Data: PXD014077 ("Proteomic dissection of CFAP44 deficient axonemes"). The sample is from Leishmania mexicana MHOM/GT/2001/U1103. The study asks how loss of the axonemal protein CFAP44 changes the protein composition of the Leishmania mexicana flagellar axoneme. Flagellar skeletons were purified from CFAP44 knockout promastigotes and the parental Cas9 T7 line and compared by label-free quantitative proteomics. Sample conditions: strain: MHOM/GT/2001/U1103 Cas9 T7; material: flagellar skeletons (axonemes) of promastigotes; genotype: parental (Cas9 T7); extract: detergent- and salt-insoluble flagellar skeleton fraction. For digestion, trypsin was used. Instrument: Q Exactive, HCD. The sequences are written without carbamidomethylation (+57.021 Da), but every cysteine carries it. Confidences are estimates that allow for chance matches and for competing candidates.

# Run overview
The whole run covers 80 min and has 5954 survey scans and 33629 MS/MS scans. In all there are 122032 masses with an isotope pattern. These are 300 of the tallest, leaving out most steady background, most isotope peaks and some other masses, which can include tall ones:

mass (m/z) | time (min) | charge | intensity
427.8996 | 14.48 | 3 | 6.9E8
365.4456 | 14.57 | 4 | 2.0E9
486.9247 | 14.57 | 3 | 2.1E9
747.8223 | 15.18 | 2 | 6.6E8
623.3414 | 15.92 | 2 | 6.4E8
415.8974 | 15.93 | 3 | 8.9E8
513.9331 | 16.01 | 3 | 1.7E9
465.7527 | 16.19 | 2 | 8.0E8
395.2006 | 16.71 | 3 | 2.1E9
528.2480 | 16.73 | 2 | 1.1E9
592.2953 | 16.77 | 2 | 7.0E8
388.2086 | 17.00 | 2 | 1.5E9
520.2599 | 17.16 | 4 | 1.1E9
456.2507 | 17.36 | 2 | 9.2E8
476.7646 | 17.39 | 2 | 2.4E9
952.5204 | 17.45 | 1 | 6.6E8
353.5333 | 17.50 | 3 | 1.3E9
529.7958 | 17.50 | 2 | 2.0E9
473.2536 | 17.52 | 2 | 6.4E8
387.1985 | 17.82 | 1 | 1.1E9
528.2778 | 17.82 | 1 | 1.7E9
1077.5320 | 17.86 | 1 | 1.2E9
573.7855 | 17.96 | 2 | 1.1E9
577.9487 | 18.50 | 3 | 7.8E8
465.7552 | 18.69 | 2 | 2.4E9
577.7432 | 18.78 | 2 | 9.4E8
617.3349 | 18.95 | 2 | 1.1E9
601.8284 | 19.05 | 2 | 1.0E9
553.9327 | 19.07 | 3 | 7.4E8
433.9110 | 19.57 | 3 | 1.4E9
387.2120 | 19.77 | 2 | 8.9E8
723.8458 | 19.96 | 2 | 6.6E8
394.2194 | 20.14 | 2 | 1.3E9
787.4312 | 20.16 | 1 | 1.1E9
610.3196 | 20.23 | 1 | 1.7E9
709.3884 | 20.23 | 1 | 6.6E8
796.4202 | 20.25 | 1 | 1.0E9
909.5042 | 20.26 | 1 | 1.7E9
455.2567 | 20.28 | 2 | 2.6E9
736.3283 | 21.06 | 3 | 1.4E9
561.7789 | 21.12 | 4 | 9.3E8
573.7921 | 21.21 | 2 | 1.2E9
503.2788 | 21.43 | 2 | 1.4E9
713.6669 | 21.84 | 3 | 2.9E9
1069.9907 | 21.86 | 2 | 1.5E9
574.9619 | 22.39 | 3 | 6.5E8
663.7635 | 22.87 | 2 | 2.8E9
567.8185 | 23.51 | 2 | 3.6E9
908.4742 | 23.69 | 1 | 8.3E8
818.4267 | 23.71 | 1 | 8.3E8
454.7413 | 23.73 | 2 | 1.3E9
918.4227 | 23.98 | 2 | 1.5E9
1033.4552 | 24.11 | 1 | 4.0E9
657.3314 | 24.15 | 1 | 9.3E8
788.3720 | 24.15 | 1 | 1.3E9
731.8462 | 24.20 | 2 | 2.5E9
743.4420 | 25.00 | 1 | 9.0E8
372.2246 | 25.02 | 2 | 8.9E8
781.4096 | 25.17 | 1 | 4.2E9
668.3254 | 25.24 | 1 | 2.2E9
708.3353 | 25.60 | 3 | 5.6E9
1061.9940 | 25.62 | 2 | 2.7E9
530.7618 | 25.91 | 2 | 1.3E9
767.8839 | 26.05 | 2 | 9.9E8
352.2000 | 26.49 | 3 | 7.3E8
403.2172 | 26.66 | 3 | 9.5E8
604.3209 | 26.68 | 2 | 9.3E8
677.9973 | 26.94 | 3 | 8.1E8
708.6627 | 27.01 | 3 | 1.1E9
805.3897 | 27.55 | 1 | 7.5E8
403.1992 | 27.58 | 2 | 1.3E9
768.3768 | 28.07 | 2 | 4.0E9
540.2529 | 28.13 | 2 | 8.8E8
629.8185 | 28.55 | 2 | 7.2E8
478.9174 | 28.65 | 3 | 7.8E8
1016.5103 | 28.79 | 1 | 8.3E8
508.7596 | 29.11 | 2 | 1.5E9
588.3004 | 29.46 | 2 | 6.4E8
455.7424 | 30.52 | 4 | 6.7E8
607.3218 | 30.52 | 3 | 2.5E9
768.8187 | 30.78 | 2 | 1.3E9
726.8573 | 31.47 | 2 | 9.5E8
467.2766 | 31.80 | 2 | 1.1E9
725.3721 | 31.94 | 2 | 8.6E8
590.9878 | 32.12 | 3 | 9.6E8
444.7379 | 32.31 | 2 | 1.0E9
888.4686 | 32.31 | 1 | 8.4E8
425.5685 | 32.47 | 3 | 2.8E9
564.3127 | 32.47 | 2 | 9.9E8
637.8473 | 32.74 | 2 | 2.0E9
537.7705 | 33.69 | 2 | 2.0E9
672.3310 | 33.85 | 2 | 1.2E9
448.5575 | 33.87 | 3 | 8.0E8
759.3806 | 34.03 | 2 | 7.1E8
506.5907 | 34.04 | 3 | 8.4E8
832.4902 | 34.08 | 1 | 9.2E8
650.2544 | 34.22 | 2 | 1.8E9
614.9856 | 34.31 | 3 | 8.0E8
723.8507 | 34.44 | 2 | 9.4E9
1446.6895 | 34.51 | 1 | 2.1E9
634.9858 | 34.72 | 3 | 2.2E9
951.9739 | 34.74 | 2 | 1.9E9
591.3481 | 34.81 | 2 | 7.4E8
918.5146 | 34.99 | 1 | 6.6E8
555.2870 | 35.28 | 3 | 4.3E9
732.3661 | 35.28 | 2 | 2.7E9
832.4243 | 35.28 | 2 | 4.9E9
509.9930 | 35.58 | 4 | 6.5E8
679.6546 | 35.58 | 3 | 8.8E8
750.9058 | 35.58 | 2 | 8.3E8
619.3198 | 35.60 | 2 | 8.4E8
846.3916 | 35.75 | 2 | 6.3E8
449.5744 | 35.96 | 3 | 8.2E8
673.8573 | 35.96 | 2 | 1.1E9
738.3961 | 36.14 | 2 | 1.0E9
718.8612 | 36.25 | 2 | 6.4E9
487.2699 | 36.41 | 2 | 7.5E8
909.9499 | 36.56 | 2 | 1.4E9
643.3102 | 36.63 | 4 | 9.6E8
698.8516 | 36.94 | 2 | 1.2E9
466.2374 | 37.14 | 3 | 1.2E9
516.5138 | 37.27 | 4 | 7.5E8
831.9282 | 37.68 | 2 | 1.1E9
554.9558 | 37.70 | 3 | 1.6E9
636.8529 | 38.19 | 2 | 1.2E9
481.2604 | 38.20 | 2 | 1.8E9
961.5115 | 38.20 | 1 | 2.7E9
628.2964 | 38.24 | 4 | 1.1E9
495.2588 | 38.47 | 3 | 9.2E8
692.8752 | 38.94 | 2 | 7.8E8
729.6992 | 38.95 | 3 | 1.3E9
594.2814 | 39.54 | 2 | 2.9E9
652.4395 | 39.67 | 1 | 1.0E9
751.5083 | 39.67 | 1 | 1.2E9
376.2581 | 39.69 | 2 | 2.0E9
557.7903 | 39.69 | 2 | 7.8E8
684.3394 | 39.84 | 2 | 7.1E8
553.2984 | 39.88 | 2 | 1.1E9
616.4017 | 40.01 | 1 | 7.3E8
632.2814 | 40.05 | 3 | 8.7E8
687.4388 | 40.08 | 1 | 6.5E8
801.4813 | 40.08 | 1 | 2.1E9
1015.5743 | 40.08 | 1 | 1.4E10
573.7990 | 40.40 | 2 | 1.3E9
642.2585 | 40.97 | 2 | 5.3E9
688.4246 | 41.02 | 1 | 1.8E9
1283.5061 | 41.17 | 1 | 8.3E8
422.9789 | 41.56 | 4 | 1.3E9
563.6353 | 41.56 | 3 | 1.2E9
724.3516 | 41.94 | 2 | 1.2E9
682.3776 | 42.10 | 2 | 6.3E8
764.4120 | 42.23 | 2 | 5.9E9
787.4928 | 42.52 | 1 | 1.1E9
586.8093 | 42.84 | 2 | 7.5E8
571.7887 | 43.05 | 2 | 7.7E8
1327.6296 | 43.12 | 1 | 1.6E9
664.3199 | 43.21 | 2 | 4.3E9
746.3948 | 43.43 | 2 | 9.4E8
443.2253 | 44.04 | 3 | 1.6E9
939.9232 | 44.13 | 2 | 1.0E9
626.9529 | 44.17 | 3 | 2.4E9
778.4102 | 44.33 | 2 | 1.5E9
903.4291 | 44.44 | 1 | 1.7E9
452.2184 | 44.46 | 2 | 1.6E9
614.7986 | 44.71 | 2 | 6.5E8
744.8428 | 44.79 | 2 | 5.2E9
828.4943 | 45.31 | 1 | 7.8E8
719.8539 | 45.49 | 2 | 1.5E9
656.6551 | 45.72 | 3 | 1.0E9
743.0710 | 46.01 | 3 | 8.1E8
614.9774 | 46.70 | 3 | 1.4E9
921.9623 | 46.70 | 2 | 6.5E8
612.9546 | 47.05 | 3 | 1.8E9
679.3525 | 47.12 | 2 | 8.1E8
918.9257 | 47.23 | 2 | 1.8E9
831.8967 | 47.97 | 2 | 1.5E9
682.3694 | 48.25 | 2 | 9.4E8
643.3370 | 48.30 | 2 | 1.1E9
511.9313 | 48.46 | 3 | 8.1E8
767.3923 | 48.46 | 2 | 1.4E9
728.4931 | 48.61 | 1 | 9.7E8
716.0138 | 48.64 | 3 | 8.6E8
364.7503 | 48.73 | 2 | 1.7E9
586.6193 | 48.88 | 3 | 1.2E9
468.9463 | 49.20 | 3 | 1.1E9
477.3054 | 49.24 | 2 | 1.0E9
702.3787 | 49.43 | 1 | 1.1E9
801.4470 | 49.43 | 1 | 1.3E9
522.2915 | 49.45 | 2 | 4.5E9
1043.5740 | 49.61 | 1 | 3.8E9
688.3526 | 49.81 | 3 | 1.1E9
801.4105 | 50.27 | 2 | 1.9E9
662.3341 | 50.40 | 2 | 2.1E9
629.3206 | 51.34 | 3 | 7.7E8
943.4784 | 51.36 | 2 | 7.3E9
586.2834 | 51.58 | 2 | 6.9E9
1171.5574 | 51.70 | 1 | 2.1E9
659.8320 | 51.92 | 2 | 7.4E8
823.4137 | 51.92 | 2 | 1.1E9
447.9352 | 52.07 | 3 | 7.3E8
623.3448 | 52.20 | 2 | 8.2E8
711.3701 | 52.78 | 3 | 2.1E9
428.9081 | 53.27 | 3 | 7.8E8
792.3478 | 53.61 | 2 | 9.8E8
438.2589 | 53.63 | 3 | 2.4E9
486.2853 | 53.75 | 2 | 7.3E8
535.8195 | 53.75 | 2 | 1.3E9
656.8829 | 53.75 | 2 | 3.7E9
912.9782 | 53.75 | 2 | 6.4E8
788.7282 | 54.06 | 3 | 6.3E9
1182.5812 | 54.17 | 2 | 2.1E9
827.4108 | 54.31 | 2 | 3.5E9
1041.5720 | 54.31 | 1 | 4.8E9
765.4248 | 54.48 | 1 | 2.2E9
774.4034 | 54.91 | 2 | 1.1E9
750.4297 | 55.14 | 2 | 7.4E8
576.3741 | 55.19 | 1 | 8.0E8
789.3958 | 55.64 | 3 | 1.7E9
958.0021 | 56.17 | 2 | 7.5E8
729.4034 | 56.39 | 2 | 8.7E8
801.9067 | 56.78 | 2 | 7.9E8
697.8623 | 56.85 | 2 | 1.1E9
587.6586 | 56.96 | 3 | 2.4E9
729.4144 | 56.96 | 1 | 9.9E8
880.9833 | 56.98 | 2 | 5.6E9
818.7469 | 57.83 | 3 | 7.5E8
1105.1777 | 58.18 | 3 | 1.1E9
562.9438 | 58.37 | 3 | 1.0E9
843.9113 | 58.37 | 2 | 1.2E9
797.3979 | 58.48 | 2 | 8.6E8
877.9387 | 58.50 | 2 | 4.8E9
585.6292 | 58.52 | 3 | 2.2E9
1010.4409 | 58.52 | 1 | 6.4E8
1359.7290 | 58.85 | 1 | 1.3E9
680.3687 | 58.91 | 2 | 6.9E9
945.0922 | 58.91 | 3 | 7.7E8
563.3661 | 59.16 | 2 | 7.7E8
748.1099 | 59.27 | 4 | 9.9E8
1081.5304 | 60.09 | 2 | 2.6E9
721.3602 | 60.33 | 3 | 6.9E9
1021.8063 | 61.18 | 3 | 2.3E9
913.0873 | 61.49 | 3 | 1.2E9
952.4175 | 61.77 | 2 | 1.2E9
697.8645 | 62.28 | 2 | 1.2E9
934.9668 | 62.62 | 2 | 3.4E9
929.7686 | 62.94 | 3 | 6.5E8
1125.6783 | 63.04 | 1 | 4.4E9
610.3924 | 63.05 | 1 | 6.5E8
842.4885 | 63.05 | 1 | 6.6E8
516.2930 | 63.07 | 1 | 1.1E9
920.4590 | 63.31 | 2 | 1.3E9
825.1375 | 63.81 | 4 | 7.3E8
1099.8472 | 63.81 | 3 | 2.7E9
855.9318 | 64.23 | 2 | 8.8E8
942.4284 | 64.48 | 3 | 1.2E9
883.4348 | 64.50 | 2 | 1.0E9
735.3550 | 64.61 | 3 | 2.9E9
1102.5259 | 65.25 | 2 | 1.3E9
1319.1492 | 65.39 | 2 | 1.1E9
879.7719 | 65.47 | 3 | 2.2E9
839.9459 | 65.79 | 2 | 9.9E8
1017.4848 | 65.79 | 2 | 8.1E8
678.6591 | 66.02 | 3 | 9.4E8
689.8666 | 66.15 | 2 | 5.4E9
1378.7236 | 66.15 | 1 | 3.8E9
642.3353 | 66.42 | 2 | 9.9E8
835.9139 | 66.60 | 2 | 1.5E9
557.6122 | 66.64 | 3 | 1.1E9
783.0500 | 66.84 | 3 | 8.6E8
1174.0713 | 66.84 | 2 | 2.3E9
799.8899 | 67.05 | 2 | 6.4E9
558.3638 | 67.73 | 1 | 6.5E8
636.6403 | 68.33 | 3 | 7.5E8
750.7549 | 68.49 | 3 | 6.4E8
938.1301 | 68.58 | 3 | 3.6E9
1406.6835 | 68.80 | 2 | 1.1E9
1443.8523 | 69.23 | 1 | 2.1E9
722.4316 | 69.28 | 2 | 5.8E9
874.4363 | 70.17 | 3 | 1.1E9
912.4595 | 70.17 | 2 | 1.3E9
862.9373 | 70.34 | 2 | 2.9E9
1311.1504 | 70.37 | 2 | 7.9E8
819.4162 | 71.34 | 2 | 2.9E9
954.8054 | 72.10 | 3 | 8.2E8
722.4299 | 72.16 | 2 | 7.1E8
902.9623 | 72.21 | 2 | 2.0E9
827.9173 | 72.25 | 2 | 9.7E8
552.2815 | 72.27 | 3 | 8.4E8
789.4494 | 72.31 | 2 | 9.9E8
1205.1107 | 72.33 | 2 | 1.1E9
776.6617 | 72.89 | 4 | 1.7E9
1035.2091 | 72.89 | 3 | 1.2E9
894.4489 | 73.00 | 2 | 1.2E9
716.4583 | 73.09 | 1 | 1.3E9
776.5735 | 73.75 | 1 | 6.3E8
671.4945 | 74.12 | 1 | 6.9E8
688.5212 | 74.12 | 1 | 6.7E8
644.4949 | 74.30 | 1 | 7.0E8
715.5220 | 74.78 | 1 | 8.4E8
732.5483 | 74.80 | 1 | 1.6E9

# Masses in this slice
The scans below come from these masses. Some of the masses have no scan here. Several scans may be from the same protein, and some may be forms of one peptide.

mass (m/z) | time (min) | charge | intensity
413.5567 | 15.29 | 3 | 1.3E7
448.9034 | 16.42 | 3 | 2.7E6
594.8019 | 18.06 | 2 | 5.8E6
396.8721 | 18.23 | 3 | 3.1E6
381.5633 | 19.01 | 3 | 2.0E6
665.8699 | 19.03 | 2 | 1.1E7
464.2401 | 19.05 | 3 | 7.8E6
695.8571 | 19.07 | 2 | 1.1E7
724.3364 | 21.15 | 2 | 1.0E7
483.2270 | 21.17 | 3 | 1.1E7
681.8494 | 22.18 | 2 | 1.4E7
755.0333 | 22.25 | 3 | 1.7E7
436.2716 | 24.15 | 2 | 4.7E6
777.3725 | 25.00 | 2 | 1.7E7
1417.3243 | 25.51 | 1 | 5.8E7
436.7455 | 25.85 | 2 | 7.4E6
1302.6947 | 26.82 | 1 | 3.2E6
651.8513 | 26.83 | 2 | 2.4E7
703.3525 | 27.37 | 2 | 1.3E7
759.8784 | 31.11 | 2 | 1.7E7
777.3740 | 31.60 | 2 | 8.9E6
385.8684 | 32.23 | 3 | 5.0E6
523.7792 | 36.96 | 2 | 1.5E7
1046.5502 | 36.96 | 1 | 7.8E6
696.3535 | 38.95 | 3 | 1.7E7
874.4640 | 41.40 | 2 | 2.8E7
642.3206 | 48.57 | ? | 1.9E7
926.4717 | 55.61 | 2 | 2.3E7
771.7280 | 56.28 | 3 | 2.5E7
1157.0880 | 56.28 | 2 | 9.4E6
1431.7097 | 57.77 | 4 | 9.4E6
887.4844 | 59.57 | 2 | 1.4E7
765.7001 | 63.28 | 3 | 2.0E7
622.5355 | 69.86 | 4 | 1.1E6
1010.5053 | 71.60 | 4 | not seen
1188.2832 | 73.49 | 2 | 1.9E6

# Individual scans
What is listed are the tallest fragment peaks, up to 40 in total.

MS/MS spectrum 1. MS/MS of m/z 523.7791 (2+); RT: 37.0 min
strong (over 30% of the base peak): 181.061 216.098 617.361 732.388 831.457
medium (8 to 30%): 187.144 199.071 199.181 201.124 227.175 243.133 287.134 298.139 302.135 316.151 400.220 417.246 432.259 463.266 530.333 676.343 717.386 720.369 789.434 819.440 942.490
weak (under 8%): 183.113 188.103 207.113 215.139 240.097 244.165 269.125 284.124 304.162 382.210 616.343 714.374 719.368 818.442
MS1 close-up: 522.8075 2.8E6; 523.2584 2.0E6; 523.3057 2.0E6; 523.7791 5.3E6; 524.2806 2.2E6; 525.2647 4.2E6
Potential peptides:
#1 SQVDSILER - almost certain
Source protein: Succinate dehydogenase/fumarate reductase N-terminal domain-containing protein (LMXM_23_1410, E9AWG1)
Identified fragments: 183.11 -> SI-H2O internal | 188.10 -> a2 | 199.07 -> b2-NH3 | 199.18 -> IL-CO internal | 201.12 -> SI internal | 215.14 -> LE-CO internal | 216.10 -> b2 | 227.18 -> IL internal | 243.13 -> LE internal | 284.12 -> VDS-H2O internal | 287.13 -> y2-NH3 | 298.14 -> b3-NH3 | 302.14 -> VDS internal | 304.16 -> y2 | 316.15 -> DSI internal | 400.22 -> y3-NH3 | 417.25 -> y3 | 530.33 -> y4 | 617.36 -> y5 | 714.37 -> y6-H2O | 732.39 -> y6 | 831.46 -> y7 | 942.49 -> y8-NH3

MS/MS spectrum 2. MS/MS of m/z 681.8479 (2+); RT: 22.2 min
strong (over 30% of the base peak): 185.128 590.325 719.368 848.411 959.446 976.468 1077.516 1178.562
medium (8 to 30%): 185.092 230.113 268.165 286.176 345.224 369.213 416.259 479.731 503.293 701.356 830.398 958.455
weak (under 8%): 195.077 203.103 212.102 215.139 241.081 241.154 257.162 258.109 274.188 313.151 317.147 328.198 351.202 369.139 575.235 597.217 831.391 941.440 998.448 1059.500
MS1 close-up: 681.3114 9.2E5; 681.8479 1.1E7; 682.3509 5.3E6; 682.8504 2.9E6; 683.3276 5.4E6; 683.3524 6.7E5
Potential peptides:
#1 ALTTQEESSAAVR - almost certain
Source protein: Uncharacterized protein (LMXM_34_0200, E9B5Q8)
Identified fragments: 185.09 -> TT-H2O internal | 185.13 -> b2 | 203.10 -> TT internal | 212.10 -> TQ-H2O internal | 215.14 -> LT internal | 230.11 -> TQ internal | 257.16 -> y2-NH3 | 258.11 -> QE internal | 268.17 -> b3-H2O | 274.19 -> y2 | 286.18 -> b3 | 317.15 -> SSAA internal | 328.20 -> y3-NH3 | 345.22 -> y3 | 369.21 -> b4-H2O | 416.26 -> y4 | 479.73 -> y9-H2O++ | 503.29 -> y5 | 590.33 -> y6 | 701.36 -> y7-H2O | 719.37 -> y7 | 830.40 -> y8-H2O | 831.39 -> y8-NH3 | 848.41 -> y8 | 958.46 -> y9-H2O | 959.45 -> y9-NH3 | 976.47 -> y9 | 1059.50 -> y10-H2O | 1077.52 -> y10 | 1178.56 -> y11

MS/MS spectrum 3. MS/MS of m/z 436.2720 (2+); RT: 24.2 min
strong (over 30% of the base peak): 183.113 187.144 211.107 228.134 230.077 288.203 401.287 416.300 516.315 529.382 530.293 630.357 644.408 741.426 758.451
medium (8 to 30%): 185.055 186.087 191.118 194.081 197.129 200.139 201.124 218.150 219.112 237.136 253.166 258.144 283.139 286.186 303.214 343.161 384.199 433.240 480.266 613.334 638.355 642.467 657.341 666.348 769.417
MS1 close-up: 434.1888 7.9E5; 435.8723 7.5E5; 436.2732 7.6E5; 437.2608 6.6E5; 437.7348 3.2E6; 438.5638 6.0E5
Potential peptides:
#1 LNDLLRK - almost certain
Source protein: Uncharacterized protein (LMXM_34_0200, E9B5Q8)
Identified fragments: 200.14 -> a2 | 211.11 -> b2-NH3 | 228.13 -> b2 | 230.08 -> ND internal | 286.19 -> y2-NH3 | 303.21 -> y2 | 343.16 -> b3 | 416.30 -> y3 | 529.38 -> y4 | 644.41 -> y5 | 741.43 -> y6-NH3 | 758.45 -> y6

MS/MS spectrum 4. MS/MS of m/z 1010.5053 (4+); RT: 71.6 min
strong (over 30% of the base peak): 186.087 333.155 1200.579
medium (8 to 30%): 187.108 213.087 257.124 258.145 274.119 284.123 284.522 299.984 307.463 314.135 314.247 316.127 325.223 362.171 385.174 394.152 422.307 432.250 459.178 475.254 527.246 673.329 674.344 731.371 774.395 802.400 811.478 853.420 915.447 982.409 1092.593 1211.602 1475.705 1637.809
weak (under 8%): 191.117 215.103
Potential peptides:
#1 NAFVDVSAPDTAAAVSALREHIDVITSSPTAEAGAQAQEK isolated at M+1 - about even
Source protein: Uncharacterized protein (LMXM_34_0200, E9B5Q8), if the peptide is right
Identified fragments: 186.09 -> b2 | 187.11 -> VS internal | 213.09 -> PD internal | 215.10 -> VD internal | 257.12 -> GAQ internal | 258.15 -> y2-H2O | 284.12 -> APD internal | 314.14 -> PDT internal | 316.13 -> b3-NH3 | 333.16 -> b3 | 362.17 -> FVD internal | 385.17 -> APDT internal | 475.25 -> y4 | 527.25 -> PDTAAA internal | 674.34 -> y6 | 731.37 -> y7 | 802.40 -> y8 | 1200.58 -> y12 | 1475.71 -> y15

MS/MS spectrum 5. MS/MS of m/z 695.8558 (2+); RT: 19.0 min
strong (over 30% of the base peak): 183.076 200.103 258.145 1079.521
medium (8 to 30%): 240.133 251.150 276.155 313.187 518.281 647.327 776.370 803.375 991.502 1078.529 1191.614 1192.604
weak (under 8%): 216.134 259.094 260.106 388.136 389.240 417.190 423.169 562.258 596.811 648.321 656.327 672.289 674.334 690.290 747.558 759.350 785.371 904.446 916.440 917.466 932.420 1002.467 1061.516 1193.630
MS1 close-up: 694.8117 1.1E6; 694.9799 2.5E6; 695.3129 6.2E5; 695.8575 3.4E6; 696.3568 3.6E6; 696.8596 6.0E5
Potential peptides:
#1 AQLSSKEEEIEK - almost certain
Source protein: Uncharacterized protein (LMXM_34_0200, E9B5Q8)
Identified fragments: 183.08 -> b2-NH3 | 200.10 -> b2 | 216.13 -> SK internal | 258.15 -> y2-H2O | 259.09 -> EE internal | 276.16 -> y2 | 313.19 -> b3 | 388.14 -> EEE internal | 389.24 -> y3 | 518.28 -> y4 | 647.33 -> y5 | 759.35 -> y6-NH3 | 776.37 -> y6 | 904.45 -> y7 | 991.50 -> y8 | 1002.47 -> b9 | 1061.52 -> y9-NH3 | 1078.53 -> y9 | 1191.61 -> y10

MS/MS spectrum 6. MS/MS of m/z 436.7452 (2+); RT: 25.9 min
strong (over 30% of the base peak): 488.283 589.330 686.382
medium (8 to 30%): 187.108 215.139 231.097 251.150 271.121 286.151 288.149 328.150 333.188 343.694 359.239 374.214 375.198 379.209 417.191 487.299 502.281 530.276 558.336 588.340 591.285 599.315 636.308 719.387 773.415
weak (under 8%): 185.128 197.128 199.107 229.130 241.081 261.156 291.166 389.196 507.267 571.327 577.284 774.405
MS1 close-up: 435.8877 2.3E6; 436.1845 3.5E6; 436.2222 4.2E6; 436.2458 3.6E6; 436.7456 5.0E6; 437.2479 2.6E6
Potential peptides:
#1 VSPTELAR - almost certain
Source protein: Uncharacterized protein (LMXM_34_0200, E9B5Q8)
Identified fragments: 185.13 -> LA internal | 187.11 -> b2 | 199.11 -> PT internal | 229.13 -> y2-NH3 | 231.10 -> TE internal | 328.15 -> PTE internal | 343.69 -> y6++ | 359.24 -> y3 | 488.28 -> y4 | 589.33 -> y5 | 686.38 -> y6 | 773.42 -> y7

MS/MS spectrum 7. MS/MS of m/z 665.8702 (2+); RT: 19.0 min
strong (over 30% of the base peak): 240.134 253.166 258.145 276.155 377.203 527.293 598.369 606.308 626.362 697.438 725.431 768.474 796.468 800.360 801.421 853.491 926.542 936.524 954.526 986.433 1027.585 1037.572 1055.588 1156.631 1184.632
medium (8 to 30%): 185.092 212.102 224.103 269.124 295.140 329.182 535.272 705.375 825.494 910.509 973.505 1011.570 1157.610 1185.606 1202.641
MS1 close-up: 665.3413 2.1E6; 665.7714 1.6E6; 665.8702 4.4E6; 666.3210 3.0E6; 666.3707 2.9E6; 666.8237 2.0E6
Potential peptides:
#1 LREQVVAGTTEK - almost certain
Source protein: Uncharacterized protein (LMXM_34_0200, E9B5Q8)
Identified fragments: 253.17 -> b2-NH3 | 258.15 -> y2-H2O | 276.16 -> y2 | 329.18 -> VAGT internal | 377.20 -> y3 | 527.29 -> b4 | 535.27 -> y5 | 598.37 -> a5 | 606.31 -> y6 | 626.36 -> b5 | 697.44 -> a6 | 705.38 -> y7 | 725.43 -> b6 | 768.47 -> a7 | 796.47 -> b7 | 825.49 -> a8 | 853.49 -> b8 | 936.52 -> b9-H2O | 1027.59 -> a10 | 1037.57 -> b10-H2O | 1055.59 -> b10 | 1156.63 -> a11 | 1184.63 -> b11

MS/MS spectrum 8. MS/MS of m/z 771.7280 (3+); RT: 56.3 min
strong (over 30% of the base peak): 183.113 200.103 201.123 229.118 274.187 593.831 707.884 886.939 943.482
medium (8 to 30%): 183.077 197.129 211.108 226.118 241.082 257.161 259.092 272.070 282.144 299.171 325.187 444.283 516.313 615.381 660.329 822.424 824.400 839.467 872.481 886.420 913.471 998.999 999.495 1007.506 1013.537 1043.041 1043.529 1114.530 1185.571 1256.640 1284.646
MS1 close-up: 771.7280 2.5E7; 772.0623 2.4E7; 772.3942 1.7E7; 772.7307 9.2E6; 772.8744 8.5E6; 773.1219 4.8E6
Potential peptides:
#1 EVAQLENDIDSARQEVIEVR - almost certain
Source protein: Uncharacterized protein (LMXM_34_0200, E9B5Q8)
Identified fragments: 200.10 -> AQ internal | 201.12 -> a2 | 211.11 -> b2-H2O | 229.12 -> b2 | 257.16 -> y2-NH3 | 274.19 -> y2 | 282.14 -> b3-H2O | 299.17 -> VAQ internal | 516.31 -> y4 | 593.83 -> y10++ | 615.38 -> y5 | 707.88 -> y12++ | 822.42 -> y14++ | 872.48 -> y7 | 886.94 -> y15++ | 943.48 -> y16++ | 999.00 -> y17-NH3++ | 999.50 -> y17-NH3++ isotope | 1007.51 -> y17++ | 1284.65 -> y11-NH3

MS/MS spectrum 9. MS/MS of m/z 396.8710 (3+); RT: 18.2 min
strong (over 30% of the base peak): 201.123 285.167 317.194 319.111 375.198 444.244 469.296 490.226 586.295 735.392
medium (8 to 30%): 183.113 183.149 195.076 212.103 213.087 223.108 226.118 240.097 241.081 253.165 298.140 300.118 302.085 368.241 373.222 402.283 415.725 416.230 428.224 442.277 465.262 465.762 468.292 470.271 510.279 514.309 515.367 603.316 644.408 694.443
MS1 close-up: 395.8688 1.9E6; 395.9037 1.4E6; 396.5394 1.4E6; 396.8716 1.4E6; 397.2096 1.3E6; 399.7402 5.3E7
Potential peptides:
#1 RQVSDLDAER - highly likely
Source protein: Uncharacterized protein (LMXM_34_0200, E9B5Q8)
Identified fragments: 285.17 -> b2 | 375.20 -> y3 | 490.23 -> y4 | 586.30 -> b5 | 603.32 -> y5

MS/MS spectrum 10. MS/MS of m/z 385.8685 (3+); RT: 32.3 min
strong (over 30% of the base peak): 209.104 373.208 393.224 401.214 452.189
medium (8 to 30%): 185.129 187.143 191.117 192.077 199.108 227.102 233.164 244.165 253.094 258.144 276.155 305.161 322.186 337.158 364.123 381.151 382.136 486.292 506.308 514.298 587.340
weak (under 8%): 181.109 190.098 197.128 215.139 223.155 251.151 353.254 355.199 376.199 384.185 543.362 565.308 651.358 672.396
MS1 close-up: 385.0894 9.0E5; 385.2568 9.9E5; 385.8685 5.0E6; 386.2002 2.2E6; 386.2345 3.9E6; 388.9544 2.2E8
Potential peptides:
#1 AHQDPTLAFR - almost certain
Source protein: Succinate dehydogenase/fumarate reductase N-terminal domain-containing protein (LMXM_23_1410, E9AWG1)
Identified fragments: 181.11 -> a2 | 209.10 -> b2 | 305.16 -> y2-NH3 | 322.19 -> y2 | 337.16 -> b3 | 376.20 -> y3-NH3 | 381.15 -> HQD internal | 393.22 -> y3 | 401.21 -> y7-H2O++ | 452.19 -> b4 | 506.31 -> y4

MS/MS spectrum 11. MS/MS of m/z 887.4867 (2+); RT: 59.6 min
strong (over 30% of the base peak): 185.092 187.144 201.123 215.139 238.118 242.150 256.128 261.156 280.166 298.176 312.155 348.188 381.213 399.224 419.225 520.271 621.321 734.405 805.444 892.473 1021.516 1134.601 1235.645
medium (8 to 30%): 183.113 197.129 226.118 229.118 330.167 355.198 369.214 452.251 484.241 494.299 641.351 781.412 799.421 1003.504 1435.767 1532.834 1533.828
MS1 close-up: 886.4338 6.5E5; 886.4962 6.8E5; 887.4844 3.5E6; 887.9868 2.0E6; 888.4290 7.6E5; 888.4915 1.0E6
Potential peptides:
#1 AVAPSLTLESALTTASNK - almost certain
Source protein: Uncharacterized protein (LMXM_34_0200, E9B5Q8)
Identified fragments: 183.11 -> SL-H2O internal | 185.09 -> PS internal | 187.14 -> LT-CO internal | 197.13 -> LT-H2O internal | 201.12 -> SL internal | 215.14 -> LT internal | 238.12 -> APS-H2O internal | 242.15 -> b3 | 256.13 -> APS internal | 261.16 -> y2 | 280.17 -> PSL-H2O internal | 298.18 -> PSL internal | 312.16 -> LES-H2O internal | 330.17 -> LES internal | 348.19 -> y3 | 355.20 -> VAPS internal | 369.21 -> APSL internal | 399.22 -> PSLT internal | 419.23 -> y4 | 520.27 -> y5 | 621.32 -> y6 | 641.35 -> PSLTLE internal | 734.41 -> y7 | 805.44 -> y8 | 892.47 -> y9 | 1003.50 -> y10-H2O | 1021.52 -> y10 | 1134.60 -> y11 | 1235.65 -> y12 | 1435.77 -> y14

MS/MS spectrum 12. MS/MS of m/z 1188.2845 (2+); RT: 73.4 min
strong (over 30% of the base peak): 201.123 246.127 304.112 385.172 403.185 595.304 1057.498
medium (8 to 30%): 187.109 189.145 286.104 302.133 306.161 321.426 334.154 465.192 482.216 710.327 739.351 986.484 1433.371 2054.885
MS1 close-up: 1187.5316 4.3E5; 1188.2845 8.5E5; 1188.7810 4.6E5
Potential peptides: no peptide assigned

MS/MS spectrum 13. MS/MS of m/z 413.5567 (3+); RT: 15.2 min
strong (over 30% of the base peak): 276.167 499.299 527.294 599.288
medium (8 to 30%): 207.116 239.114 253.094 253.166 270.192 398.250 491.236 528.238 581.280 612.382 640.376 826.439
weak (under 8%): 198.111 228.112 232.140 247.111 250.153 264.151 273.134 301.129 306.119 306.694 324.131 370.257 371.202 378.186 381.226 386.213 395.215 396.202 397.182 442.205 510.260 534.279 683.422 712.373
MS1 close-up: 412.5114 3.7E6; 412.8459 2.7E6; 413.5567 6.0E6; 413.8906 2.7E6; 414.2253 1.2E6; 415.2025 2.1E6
Potential peptides:
#1 LRQELADHTR - almost certain
Source protein: Uncharacterized protein (LMXM_34_0200, E9B5Q8)
Identified fragments: 198.11 -> y3-H2O++ | 207.12 -> y3++ | 239.11 -> HT internal | 253.09 -> DH internal | 253.17 -> b2-NH3 | 264.15 -> b4++ | 270.19 -> b2 | 276.17 -> y2 | 324.13 -> ADH internal | 370.26 -> a3 | 381.23 -> b3-NH3 | 395.22 -> y3-H2O | 396.20 -> y3-NH3 | 398.25 -> b3 | 499.30 -> a4 | 527.29 -> b4 | 581.28 -> y5-H2O | 599.29 -> y5 | 612.38 -> a5 | 640.38 -> b5 | 712.37 -> y6 | 826.44 -> b7

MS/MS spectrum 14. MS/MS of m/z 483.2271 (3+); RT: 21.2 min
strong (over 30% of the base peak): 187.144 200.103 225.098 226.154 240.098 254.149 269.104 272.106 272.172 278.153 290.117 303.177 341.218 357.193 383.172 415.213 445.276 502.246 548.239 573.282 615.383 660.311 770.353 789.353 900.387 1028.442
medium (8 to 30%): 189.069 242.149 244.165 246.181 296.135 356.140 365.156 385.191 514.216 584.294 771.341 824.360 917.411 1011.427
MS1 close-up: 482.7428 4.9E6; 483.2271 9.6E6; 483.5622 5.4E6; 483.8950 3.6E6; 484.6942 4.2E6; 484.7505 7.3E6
Potential peptides:
#1 MGTIQQESASHMK - almost certain
Source protein: Uncharacterized protein (LMXM_34_0200, E9B5Q8)
Identified fragments: 189.07 -> b2 | 225.10 -> SH internal | 242.15 -> IQ internal | 269.10 -> HM internal | 272.11 -> b3-H2O | 278.15 -> y2 | 290.12 -> b3 | 296.14 -> ASH internal | 356.14 -> SHM internal | 385.19 -> b4-H2O | 415.21 -> y3 | 502.25 -> y4 | 573.28 -> y5 | 660.31 -> y6 | 770.35 -> b7-H2O | 771.34 -> b7-NH3 | 789.35 -> y7 | 900.39 -> y8-NH3 | 917.41 -> y8 | 1028.44 -> y9-NH3

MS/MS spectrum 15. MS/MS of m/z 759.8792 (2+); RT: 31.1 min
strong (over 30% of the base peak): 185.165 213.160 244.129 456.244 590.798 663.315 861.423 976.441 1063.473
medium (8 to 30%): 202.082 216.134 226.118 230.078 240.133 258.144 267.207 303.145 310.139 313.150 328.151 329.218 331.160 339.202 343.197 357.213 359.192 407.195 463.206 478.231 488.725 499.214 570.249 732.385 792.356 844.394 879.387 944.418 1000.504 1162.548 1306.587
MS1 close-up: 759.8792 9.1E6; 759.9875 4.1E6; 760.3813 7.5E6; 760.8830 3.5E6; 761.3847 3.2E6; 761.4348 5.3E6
Potential peptides:
#1 VLSGVSPSEGQAMEK - almost certain
Source protein: Succinate dehydogenase/fumarate reductase N-terminal domain-containing protein (LMXM_23_1410, E9AWG1)
Identified fragments: 185.17 -> a2 | 213.16 -> b2 | 226.12 -> SGV-H2O internal | 244.13 -> SGV internal | 258.14 -> y2-H2O | 329.22 -> a4 | 331.16 -> SGVS internal | 339.20 -> b4-H2O | 357.21 -> b4 | 407.20 -> y3 | 478.23 -> y4 | 488.73 -> y9++ | 499.21 -> PSEGQ internal | 570.25 -> PSEGQA internal | 663.32 -> y6 | 792.36 -> y7 | 879.39 -> y8 | 976.44 -> y9 | 1063.47 -> y10 | 1162.55 -> y11 | 1306.59 -> y13

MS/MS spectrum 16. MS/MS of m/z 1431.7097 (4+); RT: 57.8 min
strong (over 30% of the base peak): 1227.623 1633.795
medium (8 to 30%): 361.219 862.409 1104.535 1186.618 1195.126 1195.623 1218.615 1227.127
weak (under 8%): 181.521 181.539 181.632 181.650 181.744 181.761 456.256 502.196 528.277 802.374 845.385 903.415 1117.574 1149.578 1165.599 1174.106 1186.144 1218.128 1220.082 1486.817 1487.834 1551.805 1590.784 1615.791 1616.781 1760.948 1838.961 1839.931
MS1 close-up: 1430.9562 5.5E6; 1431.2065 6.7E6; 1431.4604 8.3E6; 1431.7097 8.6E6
Potential peptides: unknown

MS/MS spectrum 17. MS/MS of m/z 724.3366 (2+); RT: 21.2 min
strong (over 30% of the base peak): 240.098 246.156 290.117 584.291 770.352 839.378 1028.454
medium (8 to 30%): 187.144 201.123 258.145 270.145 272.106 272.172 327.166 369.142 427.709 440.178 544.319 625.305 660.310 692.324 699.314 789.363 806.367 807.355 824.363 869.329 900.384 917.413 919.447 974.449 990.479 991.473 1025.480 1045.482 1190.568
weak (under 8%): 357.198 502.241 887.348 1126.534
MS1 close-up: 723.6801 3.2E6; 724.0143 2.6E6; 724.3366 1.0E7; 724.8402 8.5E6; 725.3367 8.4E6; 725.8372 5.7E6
The same neutral mass as scan 14, at another charge and at about the same time. Recurring here: that scan's b3, y4, y6, y7 and y8.
Potential peptides:
#1 MGTIQQESASHMK - almost certain
Source protein: Uncharacterized protein (LMXM_34_0200, E9B5Q8)
Identified fragments: 272.11 -> b3-H2O | 290.12 -> b3 | 502.24 -> y4 | 660.31 -> y6 | 770.35 -> b7-H2O | 789.36 -> y7 | 900.38 -> y8-NH3 | 917.41 -> y8 | 1028.45 -> y9-NH3 | 1045.48 -> y9
Probable co-eluting peptide: QQEAAINETTDAR (2+), giving 246.16 -> y2 | 692.32 -> y6 | 806.37 -> y7 | 919.45 -> y8 | 990.48 -> y9 | 1190.57 -> y11

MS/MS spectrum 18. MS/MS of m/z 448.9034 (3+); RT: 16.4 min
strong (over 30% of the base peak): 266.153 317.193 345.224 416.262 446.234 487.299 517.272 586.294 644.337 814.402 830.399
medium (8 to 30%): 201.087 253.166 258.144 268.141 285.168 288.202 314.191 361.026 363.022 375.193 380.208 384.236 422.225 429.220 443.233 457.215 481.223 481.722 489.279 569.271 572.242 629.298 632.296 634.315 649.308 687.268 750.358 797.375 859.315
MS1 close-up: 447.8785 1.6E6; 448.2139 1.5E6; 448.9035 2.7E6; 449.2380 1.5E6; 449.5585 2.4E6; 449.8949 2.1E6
Potential peptides:
#1 RQVSDLDAERR - almost certain
Source protein: Uncharacterized protein (LMXM_34_0200, E9B5Q8)
Identified fragments: 266.15 -> y4++ | 268.14 -> b2-NH3 | 285.17 -> b2 | 314.19 -> y2-NH3 | 380.21 -> y6++ | 384.24 -> b3 | 569.27 -> b5-NH3 | 586.29 -> b5 | 629.30 -> y5-NH3 | 797.38 -> b7-NH3 | 814.40 -> b7

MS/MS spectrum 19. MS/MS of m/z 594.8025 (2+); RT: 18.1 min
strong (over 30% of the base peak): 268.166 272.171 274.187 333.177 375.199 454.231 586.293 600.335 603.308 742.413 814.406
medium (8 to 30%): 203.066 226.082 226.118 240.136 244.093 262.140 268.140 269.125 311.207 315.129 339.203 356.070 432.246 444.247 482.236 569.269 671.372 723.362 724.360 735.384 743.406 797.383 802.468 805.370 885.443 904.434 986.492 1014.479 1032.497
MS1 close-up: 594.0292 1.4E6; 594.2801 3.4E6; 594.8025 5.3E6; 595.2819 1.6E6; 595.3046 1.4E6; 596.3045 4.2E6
The same neutral mass as scan 9, in a different charge state and at about the same time. The peaks in common include that scan's b5, y3 and y5.
Potential peptides:
#1 RQVSDLDAER - almost certain
Source protein: Uncharacterized protein (LMXM_34_0200, E9B5Q8)
Identified fragments: 268.14 -> b2-NH3 | 375.20 -> y3 | 569.27 -> b5-NH3 | 586.29 -> b5 | 603.31 -> y5 | 797.38 -> b7-NH3 | 805.37 -> y7 | 814.41 -> b7 | 885.44 -> b8 | 904.43 -> y8 | 986.49 -> a9 | 1014.48 -> b9 | 1032.50 -> y9
Probable co-eluting peptide: SDNEAAPAVADK (2+), giving 203.07 -> b2 | 262.14 -> y2 | 333.18 -> y3 | 432.25 -> y4 | 600.34 -> y6 | 671.37 -> y7 | 742.41 -> y8

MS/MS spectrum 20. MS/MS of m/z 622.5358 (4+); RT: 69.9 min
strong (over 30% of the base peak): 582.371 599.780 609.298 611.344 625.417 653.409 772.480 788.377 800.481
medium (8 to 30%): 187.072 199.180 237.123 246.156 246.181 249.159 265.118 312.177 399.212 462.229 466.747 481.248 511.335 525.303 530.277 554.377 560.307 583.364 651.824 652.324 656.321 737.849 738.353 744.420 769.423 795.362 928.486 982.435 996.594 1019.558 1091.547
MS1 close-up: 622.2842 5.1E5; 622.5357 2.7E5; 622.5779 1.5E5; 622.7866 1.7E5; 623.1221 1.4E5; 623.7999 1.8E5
Potential peptides: none found

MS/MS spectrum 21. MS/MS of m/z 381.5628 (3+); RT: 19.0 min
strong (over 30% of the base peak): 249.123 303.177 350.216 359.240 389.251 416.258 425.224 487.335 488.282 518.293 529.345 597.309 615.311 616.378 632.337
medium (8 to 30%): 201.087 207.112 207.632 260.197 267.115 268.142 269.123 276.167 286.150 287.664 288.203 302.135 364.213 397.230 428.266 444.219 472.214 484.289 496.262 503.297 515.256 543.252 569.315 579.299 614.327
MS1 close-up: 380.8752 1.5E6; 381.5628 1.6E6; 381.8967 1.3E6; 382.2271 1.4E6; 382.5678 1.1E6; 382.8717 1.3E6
Potential peptides:
#1 RREATLLQR - highly likely
Source protein: Uncharacterized protein (LMXM_34_0200, E9B5Q8)
Identified fragments: 286.15 -> y2-NH3 | 302.14 -> EAT internal | 303.18 -> y2 | 364.21 -> b6++ | 416.26 -> y3 | 425.22 -> b3-NH3 | 496.26 -> b4-NH3 | 529.35 -> y4 | 597.31 -> b5-NH3

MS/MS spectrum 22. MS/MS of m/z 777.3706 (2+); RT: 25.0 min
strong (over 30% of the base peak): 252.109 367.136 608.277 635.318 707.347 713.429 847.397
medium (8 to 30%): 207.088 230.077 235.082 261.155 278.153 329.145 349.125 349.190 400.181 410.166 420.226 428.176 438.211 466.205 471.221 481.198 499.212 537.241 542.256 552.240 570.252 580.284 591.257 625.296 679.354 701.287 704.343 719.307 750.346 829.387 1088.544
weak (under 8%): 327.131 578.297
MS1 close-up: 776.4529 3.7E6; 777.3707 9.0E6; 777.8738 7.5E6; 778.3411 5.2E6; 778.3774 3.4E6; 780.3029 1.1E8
Potential peptides: no peptide assigned

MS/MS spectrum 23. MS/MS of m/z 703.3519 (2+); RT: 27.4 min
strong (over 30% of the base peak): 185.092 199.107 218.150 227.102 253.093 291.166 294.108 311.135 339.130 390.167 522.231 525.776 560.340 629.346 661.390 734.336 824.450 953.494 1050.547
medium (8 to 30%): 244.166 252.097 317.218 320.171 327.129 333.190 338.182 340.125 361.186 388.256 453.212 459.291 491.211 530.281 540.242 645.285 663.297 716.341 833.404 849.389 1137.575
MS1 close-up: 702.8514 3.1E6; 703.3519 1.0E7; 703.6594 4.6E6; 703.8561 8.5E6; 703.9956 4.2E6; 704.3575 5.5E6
Potential peptides:
#1 GNPSPEYTTAAVAK - almost certain
Source protein: Uncharacterized protein (LMXM_34_0200, E9B5Q8)
Identified fragments: 218.15 -> y2 | 252.10 -> b3-NH3 | 317.22 -> y3 | 339.13 -> b4-NH3 | 388.26 -> y4 | 390.17 -> PEY internal | 453.21 -> b5 | 459.29 -> y5 | 491.21 -> PEYT internal | 525.78 -> y10++ | 560.34 -> y6 | 661.39 -> y7 | 663.30 -> PEYTTA internal | 824.45 -> y8 | 953.49 -> y9 | 1050.55 -> y10 | 1137.58 -> y11

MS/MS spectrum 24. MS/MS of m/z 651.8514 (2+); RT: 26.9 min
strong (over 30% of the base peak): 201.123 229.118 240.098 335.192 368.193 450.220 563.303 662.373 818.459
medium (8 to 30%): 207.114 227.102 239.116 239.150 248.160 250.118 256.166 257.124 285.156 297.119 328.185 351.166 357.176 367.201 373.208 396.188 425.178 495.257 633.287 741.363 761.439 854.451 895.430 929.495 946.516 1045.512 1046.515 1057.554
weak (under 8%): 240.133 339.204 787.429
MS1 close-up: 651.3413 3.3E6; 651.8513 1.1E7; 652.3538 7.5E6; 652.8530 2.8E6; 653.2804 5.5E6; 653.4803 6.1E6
Potential peptides:
#1 VEQQGVVLDSTK - almost certain
Source protein: Succinate dehydogenase/fumarate reductase N-terminal domain-containing protein (LMXM_23_1410, E9AWG1)
Identified fragments: 201.12 -> a2 | 229.12 -> b2 | 248.16 -> y2 | 256.17 -> GVV internal | 257.12 -> QQ internal | 285.16 -> QGV internal | 328.19 -> VLD internal | 335.19 -> y3 | 357.18 -> b3 | 450.22 -> y4 | 563.30 -> y5 | 662.37 -> y6 | 761.44 -> y7 | 818.46 -> y8 | 929.50 -> y9-NH3 | 946.52 -> y9 | 1057.55 -> y10-NH3

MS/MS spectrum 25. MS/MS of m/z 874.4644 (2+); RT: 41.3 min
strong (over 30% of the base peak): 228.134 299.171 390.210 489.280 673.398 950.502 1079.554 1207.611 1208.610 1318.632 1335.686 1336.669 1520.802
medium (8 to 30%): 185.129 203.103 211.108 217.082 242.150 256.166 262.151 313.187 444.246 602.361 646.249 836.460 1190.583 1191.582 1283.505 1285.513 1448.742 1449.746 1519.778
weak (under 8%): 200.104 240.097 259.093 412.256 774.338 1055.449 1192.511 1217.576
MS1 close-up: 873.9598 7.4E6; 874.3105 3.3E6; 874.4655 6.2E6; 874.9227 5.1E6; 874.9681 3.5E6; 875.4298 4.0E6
Potential peptides:
#1 VQALQQENYALVQSR isolated at M+1 - almost certain
Source protein: Uncharacterized protein (LMXM_34_0200, E9B5Q8)
Identified fragments: 185.13 -> AL internal | 200.10 -> QA internal | 211.11 -> b2-NH3 | 228.13 -> b2 | 242.15 -> LQ internal | 262.15 -> y2 | 299.17 -> b3 | 313.19 -> QAL internal | 390.21 -> y3 | 412.26 -> b4 | 489.28 -> y4 | 602.36 -> y5 | 673.40 -> y6 | 836.46 -> y7 | 950.50 -> y8 | 1079.55 -> y9 | 1190.58 -> y10-NH3 | 1191.58 -> y10-NH3 isotope | 1207.61 -> y10 | 1208.61 -> y10 isotope | 1318.63 -> y11-NH3 | 1335.69 -> y11 | 1448.74 -> y12 | 1449.75 -> y12 isotope | 1519.78 -> y13

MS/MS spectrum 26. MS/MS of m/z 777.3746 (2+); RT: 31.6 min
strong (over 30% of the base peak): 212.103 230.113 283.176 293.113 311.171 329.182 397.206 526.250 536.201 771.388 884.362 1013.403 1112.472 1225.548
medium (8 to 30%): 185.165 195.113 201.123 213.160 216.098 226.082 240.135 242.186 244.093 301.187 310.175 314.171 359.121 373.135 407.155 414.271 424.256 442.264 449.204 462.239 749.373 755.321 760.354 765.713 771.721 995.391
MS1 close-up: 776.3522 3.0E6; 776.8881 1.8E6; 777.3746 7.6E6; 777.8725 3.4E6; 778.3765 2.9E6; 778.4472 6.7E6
Potential peptides:
#1 AGTVIVEENDESYK - almost certain
Source protein: Uncharacterized protein (LMXM_34_0200, E9B5Q8)
Identified fragments: 185.17 -> VI-CO internal | 201.12 -> TV internal | 212.10 -> b3-H2O | 213.16 -> VI internal | 216.10 -> EN-CO internal | 226.08 -> EN-H2O internal | 230.11 -> b3 | 244.09 -> EN internal | 301.19 -> a4 | 310.18 -> y2 | 311.17 -> b4-H2O | 329.18 -> b4 | 359.12 -> END internal | 373.14 -> EEN internal | 397.21 -> y3 | 414.27 -> a5 | 424.26 -> b5-H2O | 442.26 -> b5 | 526.25 -> y4 | 755.32 -> y6 | 884.36 -> y7 | 995.39 -> y8-H2O | 1013.40 -> y8 | 1112.47 -> y9 | 1225.55 -> y10

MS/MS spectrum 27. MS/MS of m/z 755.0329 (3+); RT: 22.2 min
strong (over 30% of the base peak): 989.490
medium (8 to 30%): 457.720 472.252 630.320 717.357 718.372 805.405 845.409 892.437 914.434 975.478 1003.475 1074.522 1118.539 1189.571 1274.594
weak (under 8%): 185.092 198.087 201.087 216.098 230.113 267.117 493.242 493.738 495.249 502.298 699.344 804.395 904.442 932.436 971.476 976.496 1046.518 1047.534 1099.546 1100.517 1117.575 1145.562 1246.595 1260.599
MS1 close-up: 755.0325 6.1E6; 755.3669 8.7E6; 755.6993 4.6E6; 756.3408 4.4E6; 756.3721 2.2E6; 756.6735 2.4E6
Potential peptides:
#1 SRVEGTSQSAAAEPSSSEEVVR - almost certain
Source protein: Uncharacterized protein (LMXM_34_0200, E9B5Q8)
Identified fragments: 185.09 -> PS internal | 198.09 -> SQ-H2O internal | 201.09 -> AE internal | 216.10 -> SQ internal | 230.11 -> SAA internal | 457.72 -> b9-H2O++ | 472.25 -> b4 | 493.24 -> b10-H2O++ | 495.25 -> y9++ | 502.30 -> y4 | 630.32 -> b6 | 699.34 -> b7-H2O | 717.36 -> b7 | 718.37 -> y6 | 805.41 -> y7 | 845.41 -> b8 | 892.44 -> y8 | 904.44 -> a9 | 914.43 -> b9-H2O | 932.44 -> b9 | 971.48 -> y9-H2O | 975.48 -> a10 | 989.49 -> y9 | 1003.48 -> b10 | 1046.52 -> a11 | 1074.52 -> b11 | 1100.52 -> y10-H2O | 1118.54 -> y10 | 1145.56 -> b12 | 1189.57 -> y11 | 1246.60 -> a13 | 1260.60 -> y12 | 1274.59 -> b13

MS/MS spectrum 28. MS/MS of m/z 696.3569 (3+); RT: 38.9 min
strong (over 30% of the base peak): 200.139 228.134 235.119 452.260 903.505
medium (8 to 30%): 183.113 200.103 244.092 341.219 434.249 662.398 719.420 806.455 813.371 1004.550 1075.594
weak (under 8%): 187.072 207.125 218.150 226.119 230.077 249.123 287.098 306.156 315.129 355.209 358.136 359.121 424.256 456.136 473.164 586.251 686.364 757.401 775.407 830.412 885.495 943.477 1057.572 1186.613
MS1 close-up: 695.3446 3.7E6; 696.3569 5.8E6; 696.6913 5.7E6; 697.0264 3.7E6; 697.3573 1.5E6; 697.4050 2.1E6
Potential peptides:
#1 NILNDGADAQATPSGPLPHAK - almost certain
Source protein: Uncharacterized protein (LMXM_34_0200, E9B5Q8)
Identified fragments: 187.07 -> AD internal | 200.10 -> AQ internal | 200.14 -> a2 | 207.13 -> PH-CO internal | 218.15 -> y2 | 228.13 -> b2 | 230.08 -> ND internal | 235.12 -> PH internal | 244.09 -> DGA internal | 287.10 -> NDG internal | 306.16 -> PHA internal | 315.13 -> DAQ internal | 341.22 -> b3 | 355.21 -> y3 | 358.14 -> NDGA internal | 359.12 -> DGAD internal | 434.25 -> y4-H2O | 452.26 -> y4 | 662.40 -> y6 | 719.42 -> y7 | 806.46 -> y8 | 813.37 -> b8 | 885.50 -> y9-H2O | 903.51 -> y9 | 1004.55 -> y10 | 1057.57 -> y11-H2O | 1075.59 -> y11 | 1186.61 -> y12-NH3

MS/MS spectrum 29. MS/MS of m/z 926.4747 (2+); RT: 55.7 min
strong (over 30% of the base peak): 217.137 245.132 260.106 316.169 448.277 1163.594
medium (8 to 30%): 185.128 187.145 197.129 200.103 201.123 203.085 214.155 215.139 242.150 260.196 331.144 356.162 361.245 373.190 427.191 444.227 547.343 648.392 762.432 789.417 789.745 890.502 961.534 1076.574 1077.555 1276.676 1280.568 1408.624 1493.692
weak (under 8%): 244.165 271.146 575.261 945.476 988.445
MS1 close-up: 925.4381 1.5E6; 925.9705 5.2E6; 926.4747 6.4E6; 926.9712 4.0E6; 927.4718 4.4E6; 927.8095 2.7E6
Potential peptides:
#1 MLAMQLSDAQNTVSTLK isolated at M+1 - almost certain
Source protein: Uncharacterized protein (LMXM_34_0200, E9B5Q8)
Identified fragments: 185.13 -> LA internal | 187.15 -> TL-CO internal | 197.13 -> TL-H2O internal | 200.10 -> AQ internal | 201.12 -> LS internal | 203.09 -> AM internal | 214.16 -> QL-CO internal | 215.14 -> TL internal | 217.14 -> a2 | 242.15 -> QL internal | 245.13 -> b2 | 260.11 -> MQ internal | 260.20 -> y2 | 316.17 -> b3 | 331.14 -> AMQ internal | 361.25 -> y3 | 373.19 -> MQL internal | 444.23 -> LAMQ internal | 448.28 -> y4 | 547.34 -> y5 | 575.26 -> b5 | 648.39 -> y6 | 762.43 -> y7 | 890.50 -> y8 | 961.53 -> y9 | 1076.57 -> y10 | 1163.59 -> y11 | 1276.68 -> y12

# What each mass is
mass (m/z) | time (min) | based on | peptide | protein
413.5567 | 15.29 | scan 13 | LRQELADHTR | Uncharacterized protein (E9B5Q8)
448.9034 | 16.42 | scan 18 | RQVSDLDAERR | Uncharacterized protein (E9B5Q8)
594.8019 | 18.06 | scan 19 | RQVSDLDAER | Uncharacterized protein (E9B5Q8)
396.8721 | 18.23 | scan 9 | RQVSDLDAER | Uncharacterized protein (E9B5Q8)
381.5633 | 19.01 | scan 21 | RREATLLQR | Uncharacterized protein (E9B5Q8)
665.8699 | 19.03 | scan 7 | LREQVVAGTTEK | Uncharacterized protein (E9B5Q8)
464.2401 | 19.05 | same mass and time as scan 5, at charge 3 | AQLSSKEEEIEK | Uncharacterized protein (E9B5Q8)
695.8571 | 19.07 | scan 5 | AQLSSKEEEIEK | Uncharacterized protein (E9B5Q8)
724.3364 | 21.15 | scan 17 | MGTIQQESASHMK | Uncharacterized protein (E9B5Q8)
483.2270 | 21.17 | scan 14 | MGTIQQESASHMK | Uncharacterized protein (E9B5Q8)
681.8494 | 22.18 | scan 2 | ALTTQEESSAAVR | Uncharacterized protein (E9B5Q8)
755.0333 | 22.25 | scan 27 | SRVEGTSQSAAAEPSSSEEVVR | Uncharacterized protein (E9B5Q8)
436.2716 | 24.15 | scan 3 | LNDLLRK | Uncharacterized protein (E9B5Q8)
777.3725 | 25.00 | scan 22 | not assigned | -
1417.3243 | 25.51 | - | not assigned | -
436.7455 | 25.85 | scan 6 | VSPTELAR | Uncharacterized protein (E9B5Q8)
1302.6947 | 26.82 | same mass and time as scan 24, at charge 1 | VEQQGVVLDSTK | Succinate dehydogenase/fumarate reductase N-terminal domain-containing protein (E9AWG1)
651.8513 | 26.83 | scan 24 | VEQQGVVLDSTK | Succinate dehydogenase/fumarate reductase N-terminal domain-containing protein (E9AWG1)
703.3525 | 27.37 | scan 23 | GNPSPEYTTAAVAK | Uncharacterized protein (E9B5Q8)
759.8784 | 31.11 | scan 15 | VLSGVSPSEGQAMEK | Succinate dehydogenase/fumarate reductase N-terminal domain-containing protein (E9AWG1)
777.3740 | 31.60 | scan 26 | AGTVIVEENDESYK | Uncharacterized protein (E9B5Q8)
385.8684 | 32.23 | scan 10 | AHQDPTLAFR | Succinate dehydogenase/fumarate reductase N-terminal domain-containing protein (E9AWG1)
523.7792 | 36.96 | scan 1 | SQVDSILER | Succinate dehydogenase/fumarate reductase N-terminal domain-containing protein (E9AWG1)
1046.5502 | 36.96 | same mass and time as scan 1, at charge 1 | SQVDSILER | Succinate dehydogenase/fumarate reductase N-terminal domain-containing protein (E9AWG1)
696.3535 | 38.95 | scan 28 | NILNDGADAQATPSGPLPHAK | Uncharacterized protein (E9B5Q8)
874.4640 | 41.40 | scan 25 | VQALQQENYALVQSR isolated at M+1 | Uncharacterized protein (E9B5Q8)
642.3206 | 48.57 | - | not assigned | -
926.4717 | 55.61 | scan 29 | MLAMQLSDAQNTVSTLK isolated at M+1 | Uncharacterized protein (E9B5Q8)
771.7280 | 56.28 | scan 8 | EVAQLENDIDSARQEVIEVR | Uncharacterized protein (E9B5Q8)
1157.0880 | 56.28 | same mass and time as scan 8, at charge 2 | EVAQLENDIDSARQEVIEVR | Uncharacterized protein (E9B5Q8)
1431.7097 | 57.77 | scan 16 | not assigned | -
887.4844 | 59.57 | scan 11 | AVAPSLTLESALTTASNK | Uncharacterized protein (E9B5Q8)
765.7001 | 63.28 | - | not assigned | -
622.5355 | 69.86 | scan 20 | not assigned | -
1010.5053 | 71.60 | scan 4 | NAFVDVSAPDTAAAVSALREHIDVITSSPTAEAGAQAQEK isolated at M+1 (uncertain) | Uncharacterized protein (E9B5Q8), if the peptide is right
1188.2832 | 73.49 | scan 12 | not assigned | -

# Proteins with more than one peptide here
- Scans 1, 10, 15 and 24: 4 peptides of Succinate dehydogenase/fumarate reductase N-terminal domain-containing protein (LMXM_23_1410, E9AWG1). These scans cover residues 69-78, 149-157, 164-178 and 219-230 of its 247 residues.
- Scans 2, 3, 5, 6, 7, 8, 9, 11, 13, 14, 17, 18, 19, 21, 23, 25, 26, 27, 28 and 29: 18 peptides of Uncharacterized protein (LMXM_34_0200, E9B5Q8). These scans cover residues 94-134, 227-241, 417-426, 544-557, 652-663, 823-831, 835-847, 971-984, 1009-1028, 1033-1061, 1223-1239, 1335-1352, 1387-1397 and 1792-1804 of its 2123 residues. Scan 4 may belong here too.